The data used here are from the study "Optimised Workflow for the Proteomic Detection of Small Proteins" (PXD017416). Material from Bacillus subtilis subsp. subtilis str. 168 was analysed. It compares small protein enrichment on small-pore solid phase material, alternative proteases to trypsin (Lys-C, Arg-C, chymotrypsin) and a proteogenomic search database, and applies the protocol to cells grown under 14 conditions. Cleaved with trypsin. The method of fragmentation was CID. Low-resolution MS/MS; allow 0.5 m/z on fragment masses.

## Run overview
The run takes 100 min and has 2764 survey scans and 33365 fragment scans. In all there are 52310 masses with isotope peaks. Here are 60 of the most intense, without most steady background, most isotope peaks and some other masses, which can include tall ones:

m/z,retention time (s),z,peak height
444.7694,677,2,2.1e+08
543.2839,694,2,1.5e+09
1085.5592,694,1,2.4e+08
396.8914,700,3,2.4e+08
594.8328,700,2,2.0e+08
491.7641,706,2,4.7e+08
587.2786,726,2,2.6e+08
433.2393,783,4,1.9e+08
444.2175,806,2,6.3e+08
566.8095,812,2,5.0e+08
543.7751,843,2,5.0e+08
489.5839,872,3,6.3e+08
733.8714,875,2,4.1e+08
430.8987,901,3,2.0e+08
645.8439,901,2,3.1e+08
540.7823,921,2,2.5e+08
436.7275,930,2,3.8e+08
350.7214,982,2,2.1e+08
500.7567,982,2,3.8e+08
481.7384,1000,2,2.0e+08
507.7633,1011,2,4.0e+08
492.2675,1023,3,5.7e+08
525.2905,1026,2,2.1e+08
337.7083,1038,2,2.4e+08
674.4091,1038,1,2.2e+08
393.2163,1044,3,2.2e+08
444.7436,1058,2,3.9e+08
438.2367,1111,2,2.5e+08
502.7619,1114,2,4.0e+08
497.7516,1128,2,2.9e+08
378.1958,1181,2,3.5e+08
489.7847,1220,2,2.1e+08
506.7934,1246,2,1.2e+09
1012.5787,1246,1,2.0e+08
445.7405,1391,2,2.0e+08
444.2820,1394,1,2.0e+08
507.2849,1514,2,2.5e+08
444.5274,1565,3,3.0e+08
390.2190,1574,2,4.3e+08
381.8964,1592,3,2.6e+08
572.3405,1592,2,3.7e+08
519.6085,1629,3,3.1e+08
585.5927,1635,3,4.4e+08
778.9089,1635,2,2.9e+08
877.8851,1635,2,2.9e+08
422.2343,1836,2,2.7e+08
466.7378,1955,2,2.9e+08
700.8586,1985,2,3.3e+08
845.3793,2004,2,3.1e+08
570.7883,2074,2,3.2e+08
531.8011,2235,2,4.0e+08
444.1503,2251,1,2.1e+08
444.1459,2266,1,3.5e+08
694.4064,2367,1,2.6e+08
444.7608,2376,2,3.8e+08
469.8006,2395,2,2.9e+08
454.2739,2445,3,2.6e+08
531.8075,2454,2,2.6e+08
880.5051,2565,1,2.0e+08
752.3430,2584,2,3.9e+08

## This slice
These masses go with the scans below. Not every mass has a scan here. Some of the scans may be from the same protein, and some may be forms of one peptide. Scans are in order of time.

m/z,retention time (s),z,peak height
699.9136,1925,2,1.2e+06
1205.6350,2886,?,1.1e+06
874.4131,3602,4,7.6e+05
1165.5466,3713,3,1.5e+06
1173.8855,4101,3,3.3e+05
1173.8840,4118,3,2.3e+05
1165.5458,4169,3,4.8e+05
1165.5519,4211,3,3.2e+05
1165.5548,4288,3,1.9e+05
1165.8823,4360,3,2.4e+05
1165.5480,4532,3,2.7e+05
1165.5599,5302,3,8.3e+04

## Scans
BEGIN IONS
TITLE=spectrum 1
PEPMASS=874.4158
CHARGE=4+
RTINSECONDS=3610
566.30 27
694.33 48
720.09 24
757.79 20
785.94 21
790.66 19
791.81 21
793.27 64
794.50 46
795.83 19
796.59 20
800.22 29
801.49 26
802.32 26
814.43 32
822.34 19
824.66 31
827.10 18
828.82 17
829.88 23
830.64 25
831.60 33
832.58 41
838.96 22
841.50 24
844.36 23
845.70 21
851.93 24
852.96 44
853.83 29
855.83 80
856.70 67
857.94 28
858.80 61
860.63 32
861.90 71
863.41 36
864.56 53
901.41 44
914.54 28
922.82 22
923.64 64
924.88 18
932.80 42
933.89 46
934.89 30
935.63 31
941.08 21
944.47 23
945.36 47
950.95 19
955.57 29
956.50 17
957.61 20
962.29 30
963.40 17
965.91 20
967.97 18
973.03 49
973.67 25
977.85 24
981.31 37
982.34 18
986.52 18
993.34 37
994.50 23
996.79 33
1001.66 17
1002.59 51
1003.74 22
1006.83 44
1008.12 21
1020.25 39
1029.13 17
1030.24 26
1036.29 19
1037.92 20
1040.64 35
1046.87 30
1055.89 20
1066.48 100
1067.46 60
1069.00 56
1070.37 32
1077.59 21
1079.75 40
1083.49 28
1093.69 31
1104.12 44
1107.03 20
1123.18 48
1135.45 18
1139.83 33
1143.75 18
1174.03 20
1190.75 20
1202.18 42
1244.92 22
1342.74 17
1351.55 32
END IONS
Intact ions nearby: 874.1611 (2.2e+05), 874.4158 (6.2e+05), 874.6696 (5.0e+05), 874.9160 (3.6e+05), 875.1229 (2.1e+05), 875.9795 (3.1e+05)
Proposed sequence: LAYEINDFRDGFYQIVNVQSDAAAVQEFDR at M+1
Reliability: 40%
Alternative assignments: LAYEINDFRDGFYQIVNVQ(deam)SDAAAVQEFDR (confidence 15%); LAYEIN(deam)DFRDGFYQIVNVQSDAAAVQEFDR (confidence 10%); LAYEINDFRDGFYQ(deam)IVNVQSDAAAVQEFDR (confidence 10%)
Annotated peaks (first sequence): [(793.27, "y6"), (923.64, "b15^2+"), (864.56, "y7"), (973.03, "b16^2+"), (694.33, "y5"), (1104.12, "y28^3+"), (1006.83, "y26^3+ or y9"), (1079.75, "b18^2+"), (1351.55, "b24^2+"), (935.63, "y8"), (566.30, "y4"), (1030.24, "b17^2+"), (801.49, "b7-H2O"), (1244.92, "b21^2+"), (1143.75, "b19^2+")]

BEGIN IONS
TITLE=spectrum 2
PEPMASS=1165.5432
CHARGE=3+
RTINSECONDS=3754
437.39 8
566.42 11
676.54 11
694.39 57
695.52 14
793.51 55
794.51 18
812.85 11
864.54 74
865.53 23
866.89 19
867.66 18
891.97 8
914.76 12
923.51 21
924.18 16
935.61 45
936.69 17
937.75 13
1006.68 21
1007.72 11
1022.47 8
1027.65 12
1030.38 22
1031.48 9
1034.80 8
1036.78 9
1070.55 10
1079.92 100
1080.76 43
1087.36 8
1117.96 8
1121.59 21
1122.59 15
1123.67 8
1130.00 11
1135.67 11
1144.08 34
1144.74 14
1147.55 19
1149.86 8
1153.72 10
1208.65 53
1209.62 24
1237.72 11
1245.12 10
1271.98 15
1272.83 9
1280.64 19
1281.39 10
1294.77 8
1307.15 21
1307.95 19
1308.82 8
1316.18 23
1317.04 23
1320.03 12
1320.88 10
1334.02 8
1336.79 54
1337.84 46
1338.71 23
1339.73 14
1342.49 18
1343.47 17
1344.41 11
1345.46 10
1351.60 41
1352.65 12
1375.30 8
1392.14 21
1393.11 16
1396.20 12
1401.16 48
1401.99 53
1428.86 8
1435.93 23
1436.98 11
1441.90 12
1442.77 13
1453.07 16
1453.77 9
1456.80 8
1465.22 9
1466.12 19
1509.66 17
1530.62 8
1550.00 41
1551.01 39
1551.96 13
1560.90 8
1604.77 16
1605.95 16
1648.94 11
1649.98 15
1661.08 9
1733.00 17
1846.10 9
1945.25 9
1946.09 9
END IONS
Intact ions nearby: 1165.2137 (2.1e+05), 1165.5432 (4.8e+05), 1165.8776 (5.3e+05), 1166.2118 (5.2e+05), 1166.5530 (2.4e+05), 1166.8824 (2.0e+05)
Proposed sequence: LAYEINDFRDGFYQIVN(deam)VQSDAAAVQEFDR
Reliability: 70%
Alternative assignments: LAYEINDFRDGFYQIVNVQ(deam)SDAAAVQEFDR (confidence 15%); LAYEINDFRDGFYQ(deam)IVNVQSDAAAVQEFDR (confidence 10%)
The peaks do not settle the modification site.
Annotated peaks (first sequence): [(1079.92, "b18^2+"), (864.54, "y7"), (694.39, "y5"), (793.51, "y6"), (1336.79, "y12"), (1208.65, "y11"), (1401.16, "b25^2+"), (1337.84, "y12 13C"), (935.61, "y8"), (1351.60, "b24^2+"), (1144.08, "b19^2+"), (1209.62, "y11 13C"), (1316.18, "b23^2+"), (1435.93, "y13"), (865.53, "y7 13C"), (923.51, "b15^2+"), (1006.68, "y9"), (1121.59, "y10"), (1280.64, "b22^2+"), (794.51, "y6 13C"), (936.69, "y8 13C"), (1733.00, "b14"), (1604.77, "b13"), (1605.95, "b13 13C"), (1649.98, "y15"), (695.52, "y5 13C"), (1442.77, "b12 13C"), (1027.65, "y18^2+"), (1441.90, "b12"), (914.76, "b15-H2O^2+"), (1396.20, "y24^2+"), (1007.72, "y9 13C"), (566.42, "y4"), (676.54, "a6 or y5-H2O"), (1237.72, "b10"), (1130.00, "y20^2+"), (1436.98, "y13 13C"), (1245.12, "b21^2+"), (1946.09, "b16 13C"), (1846.10, "b15"), (1945.25, "b16"), (1465.22, "b26^2+"), (1661.08, "b29^2+"), (1294.77, "b11"), (437.39, "y3")]

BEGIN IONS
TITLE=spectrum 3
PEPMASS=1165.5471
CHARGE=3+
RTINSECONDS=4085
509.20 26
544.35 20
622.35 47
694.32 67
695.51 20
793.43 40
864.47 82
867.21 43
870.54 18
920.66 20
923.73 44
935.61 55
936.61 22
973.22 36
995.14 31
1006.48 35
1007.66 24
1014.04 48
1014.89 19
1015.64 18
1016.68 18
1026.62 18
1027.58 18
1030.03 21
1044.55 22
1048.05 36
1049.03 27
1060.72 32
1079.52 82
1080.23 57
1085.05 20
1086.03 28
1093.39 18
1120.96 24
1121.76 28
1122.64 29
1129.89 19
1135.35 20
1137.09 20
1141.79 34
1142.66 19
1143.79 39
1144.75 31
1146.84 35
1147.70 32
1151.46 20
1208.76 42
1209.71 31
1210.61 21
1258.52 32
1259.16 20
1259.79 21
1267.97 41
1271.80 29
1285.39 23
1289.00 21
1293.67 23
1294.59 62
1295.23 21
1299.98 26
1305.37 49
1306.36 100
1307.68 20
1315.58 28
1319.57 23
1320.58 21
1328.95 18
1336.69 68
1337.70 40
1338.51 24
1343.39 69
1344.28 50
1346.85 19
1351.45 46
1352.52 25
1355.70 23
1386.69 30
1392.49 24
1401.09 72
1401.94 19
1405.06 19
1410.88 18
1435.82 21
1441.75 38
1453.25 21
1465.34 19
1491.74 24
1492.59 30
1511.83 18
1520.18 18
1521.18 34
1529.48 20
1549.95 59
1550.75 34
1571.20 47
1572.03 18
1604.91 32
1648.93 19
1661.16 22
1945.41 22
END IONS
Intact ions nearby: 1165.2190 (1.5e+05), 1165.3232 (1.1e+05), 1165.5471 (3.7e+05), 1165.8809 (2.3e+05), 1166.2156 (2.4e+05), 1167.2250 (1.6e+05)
Proposed sequence: LAYEINDFRDGFYQIVNVQ(deam)SDAAAVQEFDR
Reliability: 60%
Alternative assignments: LAYEINDFRDGFYQ(deam)IVNVQSDAAAVQEFDR (confidence 20%); LAYEINDFRDGFYQIVNVQSDAAAVQEFDR at M+1 (confidence 10%); LAYEINDFRDGFYQIVN(deam)VQSDAAAVQEFDR (confidence 5%)
Annotated peaks (first sequence): [(864.47, "y7"), (1079.52, "b18^2+"), (1401.09, "b25^2+"), (694.32, "y5"), (1294.59, "b11"), (935.61, "y8"), (1351.45, "b24^2+"), (923.73, "b15^2+"), (867.21, "b14^2+"), (1208.76, "y11"), (793.43, "y6"), (1441.75, "b12"), (973.22, "b16^2+"), (1006.48, "y9"), (1604.91, "b13"), (1209.71, "y11 13C"), (1122.64, "b9"), (1271.80, "b22-H2O^2+"), (1121.76, "y10"), (1007.66, "y9 13C"), (1319.57, "y12-H2O"), (936.61, "y8 13C"), (1661.16, "b29^2+"), (1453.25, "y25^2+"), (1320.58, "y12-H2O 13C"), (1030.03, "b17^2+"), (1135.35, "b19-H2O^2+"), (695.51, "y5 13C"), (1129.89, "y20^2+"), (1465.34, "b26^2+")]

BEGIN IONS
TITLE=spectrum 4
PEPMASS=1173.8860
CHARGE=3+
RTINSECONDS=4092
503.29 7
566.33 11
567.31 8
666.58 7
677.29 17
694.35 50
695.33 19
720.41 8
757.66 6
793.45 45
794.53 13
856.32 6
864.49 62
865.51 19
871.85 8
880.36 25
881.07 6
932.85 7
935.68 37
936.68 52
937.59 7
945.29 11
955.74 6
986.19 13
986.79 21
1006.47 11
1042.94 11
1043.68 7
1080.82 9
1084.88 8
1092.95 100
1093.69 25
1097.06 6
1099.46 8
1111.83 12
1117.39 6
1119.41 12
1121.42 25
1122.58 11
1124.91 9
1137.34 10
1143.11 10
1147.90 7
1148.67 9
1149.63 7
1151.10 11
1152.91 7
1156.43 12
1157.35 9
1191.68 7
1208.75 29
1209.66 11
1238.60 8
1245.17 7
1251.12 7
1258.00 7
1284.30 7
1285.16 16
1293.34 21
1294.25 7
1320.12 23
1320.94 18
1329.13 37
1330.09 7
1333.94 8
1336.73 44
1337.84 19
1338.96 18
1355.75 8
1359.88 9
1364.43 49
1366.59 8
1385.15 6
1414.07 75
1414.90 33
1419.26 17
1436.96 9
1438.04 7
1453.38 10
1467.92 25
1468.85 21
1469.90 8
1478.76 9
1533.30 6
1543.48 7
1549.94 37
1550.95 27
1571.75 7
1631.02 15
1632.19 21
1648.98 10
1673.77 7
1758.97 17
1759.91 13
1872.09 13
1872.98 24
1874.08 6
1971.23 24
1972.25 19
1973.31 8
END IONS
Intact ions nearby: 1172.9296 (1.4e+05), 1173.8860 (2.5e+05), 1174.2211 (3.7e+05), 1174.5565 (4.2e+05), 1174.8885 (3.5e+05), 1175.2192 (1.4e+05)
Proposed sequence: (+26)-LAYEINDFRDGFYQIVNVQSDAAAVQEFDR
Reliability: 35%
Alternative assignments: none in contention
Annotated peaks: [(1092.95, "b18^2+"), (1414.07, "b25^2+"), (864.49, "y7"), (936.68, "b15^2+"), (694.35, "y5"), (1364.43, "b24^2+"), (793.45, "y6"), (1336.73, "y12"), (1329.13, "b23^2+"), (1549.94, "y14"), (935.68, "y8"), (1208.75, "y11"), (1550.95, "y14 13C"), (880.36, "b14^2+"), (1467.92, "b12"), (1971.23, "b16"), (1293.34, "b22^2+"), (1468.85, "b12 13C"), (1972.25, "b16 13C"), (865.51, "y7 13C"), (1337.84, "y12 13C"), (695.33, "y5 13C"), (1758.97, "b14"), (1631.02, "b13"), (986.19, "b16^2+"), (1759.91, "b14 13C"), (1872.09, "b15"), (794.53, "y6 13C"), (1209.66, "y11 13C"), (1006.47, "y9"), (566.33, "y4"), (1648.98, "y15"), (1148.67, "b9"), (1284.30, "b22-H2O^2+"), (503.29, "b4"), (1673.77, "b29^2+"), (1147.90, "b19-H2O^2+"), (1258.00, "b21^2+"), (1149.63, "b9 13C"), (1533.30, "b27-H2O^2+")]

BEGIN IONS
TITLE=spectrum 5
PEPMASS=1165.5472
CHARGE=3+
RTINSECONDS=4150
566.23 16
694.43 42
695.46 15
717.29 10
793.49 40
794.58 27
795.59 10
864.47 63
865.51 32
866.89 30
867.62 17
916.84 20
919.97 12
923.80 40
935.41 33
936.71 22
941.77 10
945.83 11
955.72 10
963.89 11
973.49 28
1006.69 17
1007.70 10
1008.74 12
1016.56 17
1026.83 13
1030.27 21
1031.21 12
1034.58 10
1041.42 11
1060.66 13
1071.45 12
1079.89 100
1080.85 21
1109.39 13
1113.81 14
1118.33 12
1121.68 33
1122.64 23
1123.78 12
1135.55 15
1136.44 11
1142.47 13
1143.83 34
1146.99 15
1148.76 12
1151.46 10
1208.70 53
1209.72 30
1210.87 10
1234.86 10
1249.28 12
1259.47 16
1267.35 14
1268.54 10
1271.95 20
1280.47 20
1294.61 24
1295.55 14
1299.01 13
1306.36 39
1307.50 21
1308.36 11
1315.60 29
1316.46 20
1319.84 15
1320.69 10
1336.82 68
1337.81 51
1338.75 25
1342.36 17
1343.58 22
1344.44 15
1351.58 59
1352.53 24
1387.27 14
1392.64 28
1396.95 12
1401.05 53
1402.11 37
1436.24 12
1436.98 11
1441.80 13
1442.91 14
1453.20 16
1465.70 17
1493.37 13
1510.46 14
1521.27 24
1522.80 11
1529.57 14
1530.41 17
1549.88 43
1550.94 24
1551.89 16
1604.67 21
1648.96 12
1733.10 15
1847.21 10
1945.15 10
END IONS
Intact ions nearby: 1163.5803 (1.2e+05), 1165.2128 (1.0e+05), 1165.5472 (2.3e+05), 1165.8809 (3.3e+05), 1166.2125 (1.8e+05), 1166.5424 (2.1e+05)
Proposed sequence: LAYEINDFRDGFYQ(deam)IVNVQSDAAAVQEFDR
Reliability: 40%
Alternative assignments: LAYEIN(deam)DFRDGFYQIVNVQSDAAAVQEFDR (confidence 20%); LAYEINDFRDGFYQIVNVQ(deam)SDAAAVQEFDR (confidence 10%); LAYEINDFR(cit)DGFYQIVNVQSDAAAVQEFDR (confidence 10%)
The peaks do not settle the modification site.
Annotated peaks (first sequence): [(1079.89, "b18^2+"), (1336.82, "y12"), (864.47, "y7"), (1351.58, "b24^2+"), (1401.05, "b25^2+"), (1208.70, "y11"), (1337.81, "y12 13C"), (1549.88, "y14"), (694.43, "y5"), (923.80, "b15^2+"), (793.49, "y6"), (935.41, "y8"), (1121.68, "y10"), (865.51, "y7 13C"), (1209.72, "y11 13C"), (973.49, "b16^2+"), (1550.94, "y14 13C"), (1006.69, "y9"), (867.62, "b14^2+"), (1453.20, "y25^2+"), (566.23, "y4"), (695.46, "y5 13C"), (1442.91, "b12 13C"), (1441.80, "b12"), (1648.96, "y15"), (1007.70, "y9 13C")]

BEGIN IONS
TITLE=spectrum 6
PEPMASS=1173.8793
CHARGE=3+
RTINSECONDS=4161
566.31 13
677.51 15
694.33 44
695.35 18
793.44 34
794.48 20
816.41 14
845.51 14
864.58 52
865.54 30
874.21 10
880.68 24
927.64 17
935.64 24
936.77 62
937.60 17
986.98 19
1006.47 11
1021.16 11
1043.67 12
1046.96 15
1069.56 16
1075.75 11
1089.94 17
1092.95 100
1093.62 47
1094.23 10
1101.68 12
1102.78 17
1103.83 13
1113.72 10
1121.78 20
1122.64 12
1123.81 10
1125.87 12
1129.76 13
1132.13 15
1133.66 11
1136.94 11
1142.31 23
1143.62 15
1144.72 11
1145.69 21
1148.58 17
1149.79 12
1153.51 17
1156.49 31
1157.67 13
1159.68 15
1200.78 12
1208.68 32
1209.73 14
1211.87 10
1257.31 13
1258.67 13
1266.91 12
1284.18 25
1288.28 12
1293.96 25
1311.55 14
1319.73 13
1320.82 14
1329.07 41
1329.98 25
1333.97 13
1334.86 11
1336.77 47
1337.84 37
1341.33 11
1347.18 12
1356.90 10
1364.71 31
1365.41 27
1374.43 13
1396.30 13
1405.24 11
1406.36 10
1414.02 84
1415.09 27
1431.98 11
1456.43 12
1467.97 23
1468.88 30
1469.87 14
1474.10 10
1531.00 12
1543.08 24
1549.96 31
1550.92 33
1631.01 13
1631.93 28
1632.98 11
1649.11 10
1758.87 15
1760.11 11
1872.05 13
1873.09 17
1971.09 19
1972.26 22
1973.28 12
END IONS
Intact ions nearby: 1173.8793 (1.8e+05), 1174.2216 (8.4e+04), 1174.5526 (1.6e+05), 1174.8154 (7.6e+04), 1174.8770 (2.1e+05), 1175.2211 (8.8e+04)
Proposed sequence: (+26)-LAYEINDFRDGFYQIVNVQSDAAAVQEFDR
Reliability: 60%
Alternative assignments: none in contention
Annotated peaks: [(1092.95, "b18^2+"), (1414.02, "b25^2+"), (936.77, "b15^2+"), (864.58, "y7"), (1336.77, "y12"), (694.33, "y5"), (1329.07, "b23^2+"), (1337.84, "y12 13C"), (793.44, "y6"), (1550.92, "y14 13C"), (1208.68, "y11"), (1549.96, "y14"), (1156.49, "b19^2+"), (865.54, "y7 13C"), (935.64, "y8"), (1467.97, "b12"), (1972.26, "b16 13C"), (794.48, "y6 13C"), (1121.78, "y10"), (1971.09, "b16"), (695.35, "y5 13C"), (1148.58, "b9"), (1758.87, "b14"), (845.51, "b7"), (1320.82, "b11"), (1209.73, "y11 13C"), (566.31, "y4"), (1319.73, "y12-NH3 or b23-H2O^2+"), (1631.01, "b13"), (1872.05, "b15"), (1122.64, "y10 13C"), (1006.47, "y9")]

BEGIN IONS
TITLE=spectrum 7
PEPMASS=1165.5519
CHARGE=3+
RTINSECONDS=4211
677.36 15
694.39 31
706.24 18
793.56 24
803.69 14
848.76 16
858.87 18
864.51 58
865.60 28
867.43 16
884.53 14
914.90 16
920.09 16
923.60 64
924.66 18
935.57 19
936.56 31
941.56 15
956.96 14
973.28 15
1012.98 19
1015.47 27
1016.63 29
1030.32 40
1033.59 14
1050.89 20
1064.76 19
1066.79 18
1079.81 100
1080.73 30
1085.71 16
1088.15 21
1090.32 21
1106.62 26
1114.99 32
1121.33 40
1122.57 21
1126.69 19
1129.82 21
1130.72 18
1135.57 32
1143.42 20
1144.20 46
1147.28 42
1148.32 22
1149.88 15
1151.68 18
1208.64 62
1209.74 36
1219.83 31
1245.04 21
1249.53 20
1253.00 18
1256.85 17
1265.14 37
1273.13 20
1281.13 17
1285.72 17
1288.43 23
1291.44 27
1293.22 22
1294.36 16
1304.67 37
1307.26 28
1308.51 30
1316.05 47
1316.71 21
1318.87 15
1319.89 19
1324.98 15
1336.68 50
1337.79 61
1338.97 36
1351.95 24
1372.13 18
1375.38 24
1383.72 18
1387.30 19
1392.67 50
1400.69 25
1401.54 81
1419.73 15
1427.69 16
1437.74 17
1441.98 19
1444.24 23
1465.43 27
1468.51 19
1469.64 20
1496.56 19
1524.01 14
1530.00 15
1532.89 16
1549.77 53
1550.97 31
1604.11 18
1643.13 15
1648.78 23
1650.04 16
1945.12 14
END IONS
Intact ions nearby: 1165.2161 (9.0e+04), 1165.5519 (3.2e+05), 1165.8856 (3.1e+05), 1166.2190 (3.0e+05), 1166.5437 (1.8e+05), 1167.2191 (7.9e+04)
Proposed sequence: LAYEINDFRDGFYQ(deam)IVNVQSDAAAVQEFDR
Reliability: 70%
Alternative assignments: LAYEINDFR(cit)DGFYQIVNVQSDAAAVQEFDR (confidence 5%)
The peaks do not settle the modification site.
Annotated peaks (first sequence): [(1401.54, "b25^2+"), (1208.64, "y11"), (864.51, "y7"), (1549.77, "y14"), (1336.68, "y12"), (1316.05, "b23^2+"), (1144.20, "b19^2+"), (1030.32, "b17^2+"), (1265.14, "y22^2+"), (1209.74, "y11 13C"), (694.39, "y5"), (1550.97, "y14 13C"), (865.60, "y7 13C"), (1307.26, "b23-H2O^2+"), (1465.43, "b26^2+"), (1351.95, "b24^2+"), (793.56, "y6"), (1648.78, "y15"), (1129.82, "y20^2+"), (935.57, "y8"), (867.43, "b14^2+"), (1530.00, "b27^2+"), (677.36, "y5-NH3")]

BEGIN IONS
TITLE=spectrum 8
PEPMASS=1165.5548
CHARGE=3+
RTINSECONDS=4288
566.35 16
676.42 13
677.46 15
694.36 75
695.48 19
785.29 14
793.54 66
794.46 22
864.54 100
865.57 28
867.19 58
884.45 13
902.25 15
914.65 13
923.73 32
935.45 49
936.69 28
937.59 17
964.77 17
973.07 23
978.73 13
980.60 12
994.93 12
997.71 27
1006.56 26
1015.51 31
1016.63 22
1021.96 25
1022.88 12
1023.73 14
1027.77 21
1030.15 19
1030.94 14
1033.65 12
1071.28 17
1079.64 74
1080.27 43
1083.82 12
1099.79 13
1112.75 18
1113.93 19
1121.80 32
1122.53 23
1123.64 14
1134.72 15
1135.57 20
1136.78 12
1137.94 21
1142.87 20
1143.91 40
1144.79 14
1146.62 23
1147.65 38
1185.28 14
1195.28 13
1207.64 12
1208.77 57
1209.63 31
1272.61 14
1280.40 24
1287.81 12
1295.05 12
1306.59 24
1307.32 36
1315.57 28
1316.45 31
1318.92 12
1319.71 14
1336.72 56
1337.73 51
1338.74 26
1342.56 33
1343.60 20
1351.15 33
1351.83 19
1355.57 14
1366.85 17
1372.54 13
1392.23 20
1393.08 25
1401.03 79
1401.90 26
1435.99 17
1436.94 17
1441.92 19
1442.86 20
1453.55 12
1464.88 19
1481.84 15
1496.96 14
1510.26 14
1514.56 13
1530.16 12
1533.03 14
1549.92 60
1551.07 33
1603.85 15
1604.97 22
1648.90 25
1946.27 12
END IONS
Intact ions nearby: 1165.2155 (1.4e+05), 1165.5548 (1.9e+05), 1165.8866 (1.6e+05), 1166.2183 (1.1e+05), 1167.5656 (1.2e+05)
Proposed sequence: LAYEINDFRDGFYQIVNVQSDAAAVQEFDR at M+1
Reliability: 80%
Alternative assignments: none in contention
Annotated peaks: [(864.54, "y7"), (1401.03, "b25^2+"), (694.36, "y5"), (1079.64, "b18^2+"), (793.54, "y6"), (1549.92, "y14"), (867.19, "b14^2+"), (1208.77, "y11"), (1336.72, "y12"), (1337.73, "y12 13C"), (935.45, "y8"), (1143.91, "b19^2+"), (1551.07, "y14 13C"), (1351.15, "b24^2+"), (923.73, "b15^2+"), (1121.80, "y10"), (1209.63, "y11 13C"), (865.57, "y7 13C"), (1006.56, "y9"), (1648.90, "y15"), (1280.40, "b22^2+"), (1122.53, "b9"), (973.07, "b16^2+"), (1604.97, "b13"), (794.46, "y6 13C"), (1442.86, "b12 13C"), (1030.15, "b17^2+"), (1441.92, "b12"), (1464.88, "b26^2+"), (695.48, "y5 13C"), (1435.99, "y13"), (1436.94, "y13 13C"), (566.35, "y4"), (677.46, "y5-NH3"), (1123.64, "b9 13C"), (1319.71, "y12-NH3"), (676.42, "y5-H2O or a6")]

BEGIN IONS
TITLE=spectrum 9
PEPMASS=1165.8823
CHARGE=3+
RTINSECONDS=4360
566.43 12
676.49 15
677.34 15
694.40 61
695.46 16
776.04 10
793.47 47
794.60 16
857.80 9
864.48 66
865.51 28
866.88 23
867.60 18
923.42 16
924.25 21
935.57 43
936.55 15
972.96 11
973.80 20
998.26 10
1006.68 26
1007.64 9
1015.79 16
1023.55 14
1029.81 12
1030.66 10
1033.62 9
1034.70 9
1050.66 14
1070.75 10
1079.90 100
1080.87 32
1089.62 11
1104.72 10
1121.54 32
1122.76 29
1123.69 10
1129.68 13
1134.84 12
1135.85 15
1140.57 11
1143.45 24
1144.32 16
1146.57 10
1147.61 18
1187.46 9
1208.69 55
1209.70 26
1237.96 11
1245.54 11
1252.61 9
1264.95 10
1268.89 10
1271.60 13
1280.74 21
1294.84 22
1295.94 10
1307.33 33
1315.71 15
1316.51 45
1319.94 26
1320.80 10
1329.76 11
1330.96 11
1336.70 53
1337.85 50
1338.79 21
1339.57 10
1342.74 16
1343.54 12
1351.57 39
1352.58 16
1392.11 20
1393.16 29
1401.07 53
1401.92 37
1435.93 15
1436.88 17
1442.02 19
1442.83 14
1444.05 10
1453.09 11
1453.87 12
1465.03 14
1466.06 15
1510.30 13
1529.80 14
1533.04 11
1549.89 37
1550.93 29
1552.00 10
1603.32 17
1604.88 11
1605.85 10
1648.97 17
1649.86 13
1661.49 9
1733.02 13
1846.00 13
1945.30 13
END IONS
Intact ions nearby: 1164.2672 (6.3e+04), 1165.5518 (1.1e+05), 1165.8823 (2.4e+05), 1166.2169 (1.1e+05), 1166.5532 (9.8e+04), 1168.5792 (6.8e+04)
Proposed sequence: LAYEINDFRDGFYQIVN(deam)VQSDAAAVQEFDR at M+1
Reliability: 75%
Alternative assignments: LAYEINDFRDGFYQIVNVQ(deam)SDAAAVQEFDR at M+1 (confidence 15%)
Annotated peaks (first sequence): [(1079.90, "b18^2+"), (864.48, "y7"), (694.40, "y5"), (1208.69, "y11"), (1401.07, "b25^2+"), (1336.70, "y12"), (1337.85, "y12 13C"), (793.47, "y6"), (1316.51, "b23^2+"), (935.57, "y8"), (1351.57, "b24^2+"), (1307.33, "b23-H2O^2+"), (1121.54, "y10"), (865.51, "y7 13C"), (1209.70, "y11 13C"), (1006.68, "y9"), (1294.84, "b11"), (1280.74, "b22^2+"), (1603.32, "b28^2+"), (794.60, "y6 13C"), (695.46, "y5 13C"), (1342.74, "b24-H2O^2+"), (676.49, "a6 or y5-H2O"), (936.55, "y8 13C"), (1529.80, "b27^2+"), (1733.02, "b14"), (1129.68, "y20^2+"), (1846.00, "b15"), (566.43, "y4"), (1604.88, "b13"), (1605.85, "b13 13C"), (776.04, "y14^2+"), (1295.94, "b11 13C"), (1007.64, "y9 13C"), (1187.46, "y21^2+ or b20^2+")]

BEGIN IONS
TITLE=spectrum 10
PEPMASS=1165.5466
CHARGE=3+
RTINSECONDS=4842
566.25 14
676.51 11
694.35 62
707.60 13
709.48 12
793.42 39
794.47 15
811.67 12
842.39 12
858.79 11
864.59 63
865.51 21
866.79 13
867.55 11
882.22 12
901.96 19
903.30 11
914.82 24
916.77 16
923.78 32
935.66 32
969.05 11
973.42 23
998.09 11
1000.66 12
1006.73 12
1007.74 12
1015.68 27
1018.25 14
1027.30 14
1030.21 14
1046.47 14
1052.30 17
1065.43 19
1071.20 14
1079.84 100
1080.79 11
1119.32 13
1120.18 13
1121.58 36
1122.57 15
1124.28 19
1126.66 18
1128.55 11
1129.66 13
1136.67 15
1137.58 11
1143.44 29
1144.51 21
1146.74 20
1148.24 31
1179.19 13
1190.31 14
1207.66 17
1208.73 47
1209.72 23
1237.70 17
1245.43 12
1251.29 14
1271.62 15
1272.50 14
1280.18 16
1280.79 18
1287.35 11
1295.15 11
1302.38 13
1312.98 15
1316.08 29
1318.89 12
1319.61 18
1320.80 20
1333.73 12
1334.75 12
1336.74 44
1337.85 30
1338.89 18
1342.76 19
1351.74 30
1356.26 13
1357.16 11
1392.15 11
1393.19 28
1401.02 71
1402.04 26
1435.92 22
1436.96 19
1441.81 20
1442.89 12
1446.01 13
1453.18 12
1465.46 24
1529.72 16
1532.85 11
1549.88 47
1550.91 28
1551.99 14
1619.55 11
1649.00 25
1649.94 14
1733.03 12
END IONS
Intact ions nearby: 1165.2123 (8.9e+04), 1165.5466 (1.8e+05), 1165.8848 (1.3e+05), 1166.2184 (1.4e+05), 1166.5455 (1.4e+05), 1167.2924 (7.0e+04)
Proposed sequence: LAYEINDFRDGFYQ(deam)IVNVQSDAAAVQEFDR
Reliability: 60%
Alternative assignments: LAYEIN(deam)DFRDGFYQIVNVQSDAAAVQEFDR (confidence 10%); LAYEINDFRDGFYQIVN(deam)VQSDAAAVQEFDR (confidence 5%); LAYEINDFR(cit)DGFYQIVNVQSDAAAVQEFDR (confidence 5%)
The peaks do not settle the modification site.
Annotated peaks (first sequence): [(1079.84, "b18^2+"), (1401.02, "b25^2+"), (864.59, "y7"), (694.35, "y5"), (1549.88, "y14"), (1208.73, "y11"), (1336.74, "y12"), (793.42, "y6"), (1121.58, "y10"), (923.78, "b15^2+"), (935.66, "y8"), (1337.85, "y12 13C"), (1351.74, "b24^2+"), (1550.91, "y14 13C"), (1649.00, "y15"), (1465.46, "b26^2+"), (1209.72, "y11 13C"), (1435.92, "y13"), (865.51, "y7 13C"), (1441.81, "b12"), (1436.96, "y13 13C"), (1280.79, "b22^2+"), (1237.70, "b10"), (794.47, "y6 13C"), (566.25, "y4"), (1649.94, "y15 13C"), (1129.66, "y20^2+"), (1442.89, "b12 13C"), (1006.73, "y9"), (1245.43, "b21^2+"), (676.51, "y5-H2O or a6"), (1532.85, "y14-NH3")]

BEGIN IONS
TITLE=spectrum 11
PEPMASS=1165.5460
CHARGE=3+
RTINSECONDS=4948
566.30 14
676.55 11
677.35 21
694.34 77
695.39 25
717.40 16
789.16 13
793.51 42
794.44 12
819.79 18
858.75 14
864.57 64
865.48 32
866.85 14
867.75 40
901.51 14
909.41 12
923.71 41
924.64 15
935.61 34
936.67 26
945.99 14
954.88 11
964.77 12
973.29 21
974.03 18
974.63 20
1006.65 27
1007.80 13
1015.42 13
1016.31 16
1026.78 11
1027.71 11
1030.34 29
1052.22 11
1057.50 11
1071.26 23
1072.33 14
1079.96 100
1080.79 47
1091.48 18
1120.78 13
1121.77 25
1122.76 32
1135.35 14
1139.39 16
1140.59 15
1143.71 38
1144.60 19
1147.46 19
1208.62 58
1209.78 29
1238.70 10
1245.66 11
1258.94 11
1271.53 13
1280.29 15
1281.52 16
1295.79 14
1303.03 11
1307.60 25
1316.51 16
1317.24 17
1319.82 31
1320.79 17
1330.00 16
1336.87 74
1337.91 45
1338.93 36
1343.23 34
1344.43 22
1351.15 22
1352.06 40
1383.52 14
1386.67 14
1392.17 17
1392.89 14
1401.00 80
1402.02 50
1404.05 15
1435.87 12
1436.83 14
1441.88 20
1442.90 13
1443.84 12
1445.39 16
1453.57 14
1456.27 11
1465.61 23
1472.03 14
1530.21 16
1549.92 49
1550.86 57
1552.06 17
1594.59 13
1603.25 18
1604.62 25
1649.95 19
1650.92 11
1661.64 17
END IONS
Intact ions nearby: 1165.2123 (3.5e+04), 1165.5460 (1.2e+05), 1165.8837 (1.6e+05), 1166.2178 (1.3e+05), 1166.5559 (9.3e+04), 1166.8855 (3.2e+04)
Proposed sequence: LAYEINDFRDGFYQIVN(deam)VQSDAAAVQEFDR
Reliability: 45%
Alternative assignments: LAYEINDFRDGFYQ(deam)IVNVQSDAAAVQEFDR (confidence 15%); LAYEINDFRDGFYQIVNVQ(deam)SDAAAVQEFDR (confidence 15%); LAYEIN(deam)DFRDGFYQIVNVQSDAAAVQEFDR (confidence 10%)
The peaks do not settle the modification site.
Annotated peaks (first sequence): [(1079.96, "b18^2+"), (694.34, "y5"), (1336.87, "y12"), (864.57, "y7"), (1208.62, "y11"), (1550.86, "y14"), (1337.91, "y12 13C"), (793.51, "y6"), (923.71, "b15^2+"), (1352.06, "b24^2+"), (935.61, "y8"), (1122.76, "b9"), (865.48, "y7 13C"), (1209.78, "y11 13C"), (1006.65, "y9"), (1121.77, "y10"), (695.39, "y5 13C"), (1465.61, "b26^2+"), (973.29, "b16^2+"), (1441.88, "b12"), (1649.95, "y15"), (1552.06, "y14 13C"), (1316.51, "b23^2+"), (1453.57, "y25^2+"), (1135.35, "b19-H2O^2+"), (566.30, "y4"), (1442.90, "b12 13C"), (1007.80, "y9 13C"), (1435.87, "y13"), (794.44, "y6 13C"), (1650.92, "y15 13C")]

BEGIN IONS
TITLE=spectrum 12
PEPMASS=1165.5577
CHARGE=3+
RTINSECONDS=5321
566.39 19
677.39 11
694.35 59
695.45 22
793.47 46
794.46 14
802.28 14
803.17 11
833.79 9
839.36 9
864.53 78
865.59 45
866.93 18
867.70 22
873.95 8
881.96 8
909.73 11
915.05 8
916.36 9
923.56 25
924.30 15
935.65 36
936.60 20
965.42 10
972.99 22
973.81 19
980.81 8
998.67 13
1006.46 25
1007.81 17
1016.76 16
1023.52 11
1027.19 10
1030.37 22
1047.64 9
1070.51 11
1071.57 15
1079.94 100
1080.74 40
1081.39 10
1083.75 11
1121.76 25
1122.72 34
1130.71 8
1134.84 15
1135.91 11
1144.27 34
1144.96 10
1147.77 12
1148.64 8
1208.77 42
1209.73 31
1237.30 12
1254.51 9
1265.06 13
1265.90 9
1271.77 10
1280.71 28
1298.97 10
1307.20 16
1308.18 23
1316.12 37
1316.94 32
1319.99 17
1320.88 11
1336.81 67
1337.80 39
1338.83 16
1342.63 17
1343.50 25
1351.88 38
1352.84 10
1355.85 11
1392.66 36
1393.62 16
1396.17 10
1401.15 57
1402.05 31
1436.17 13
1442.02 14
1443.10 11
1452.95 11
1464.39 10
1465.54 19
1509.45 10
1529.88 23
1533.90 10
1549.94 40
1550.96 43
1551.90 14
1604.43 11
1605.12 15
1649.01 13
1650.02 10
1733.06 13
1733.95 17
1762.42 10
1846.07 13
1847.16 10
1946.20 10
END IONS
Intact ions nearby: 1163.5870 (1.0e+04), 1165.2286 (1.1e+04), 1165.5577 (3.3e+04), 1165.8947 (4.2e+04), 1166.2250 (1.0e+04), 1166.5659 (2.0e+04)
Proposed sequence: LAYEINDFRDGFYQIVN(deam)VQSDAAAVQEFDR
Reliability: 70%
Alternative assignments: LAYEINDFRDGFYQIVNVQ(deam)SDAAAVQEFDR (confidence 20%); LAYEINDFRDGFYQ(deam)IVNVQSDAAAVQEFDR (confidence 5%)
The peaks do not settle the modification site.
Annotated peaks (first sequence): [(1079.94, "b18^2+"), (864.53, "y7"), (1336.81, "y12"), (694.35, "y5"), (1401.15, "b25^2+"), (793.47, "y6"), (865.59, "y7 13C"), (1550.96, "y14"), (1208.77, "y11"), (1337.80, "y12 13C"), (1351.88, "b24^2+"), (1316.12, "b23^2+"), (935.65, "y8"), (1122.72, "b9"), (1144.27, "b19^2+"), (1209.73, "y11 13C"), (1280.71, "b22^2+"), (1121.76, "y10"), (923.56, "b15^2+"), (1529.88, "b27^2+"), (695.45, "y5 13C"), (936.60, "y8 13C"), (566.39, "y4"), (1465.54, "b26^2+"), (1733.95, "b14 13C"), (1442.02, "b12"), (1551.90, "y14 13C"), (794.46, "y6 13C"), (1846.07, "b15"), (1733.06, "b14"), (1443.10, "b12 13C"), (1847.16, "b15 13C"), (1533.90, "y14-NH3"), (881.96, "y16^2+")]

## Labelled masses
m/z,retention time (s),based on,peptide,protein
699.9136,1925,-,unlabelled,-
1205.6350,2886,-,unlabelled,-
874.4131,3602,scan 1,LAYEINDFRDGFYQIVNVQSDAAAVQEFDR at M+1 (only a guess),"rpsF, if the peptide is right"
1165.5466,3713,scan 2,LAYEINDFRDGFYQIVN(deam)VQSDAAAVQEFDR (site uncertain),rpsF
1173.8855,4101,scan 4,(+26)-LAYEINDFRDGFYQIVNVQSDAAAVQEFDR (only a guess),"rpsF, if the peptide is right"
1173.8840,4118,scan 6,(+26)-LAYEINDFRDGFYQIVNVQSDAAAVQEFDR (uncertain),"rpsF, if the peptide is right"
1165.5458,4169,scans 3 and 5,LAYEINDFRDGFYQIVNVQ(deam)SDAAAVQEFDR (modification uncertain),rpsF
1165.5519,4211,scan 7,LAYEINDFRDGFYQ(deam)IVNVQSDAAAVQEFDR (uncertain),"rpsF, if the peptide is right"
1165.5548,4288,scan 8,LAYEINDFRDGFYQIVNVQSDAAAVQEFDR at M+1 (uncertain),"rpsF, if the peptide is right"
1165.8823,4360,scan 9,LAYEINDFRDGFYQIVN(deam)VQSDAAAVQEFDR at M+1 (uncertain),rpsF
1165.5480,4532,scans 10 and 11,LAYEINDFRDGFYQ(deam)IVNVQSDAAAVQEFDR (site uncertain),rpsF
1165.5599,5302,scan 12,LAYEINDFRDGFYQIVN(deam)VQSDAAAVQEFDR (site uncertain),rpsF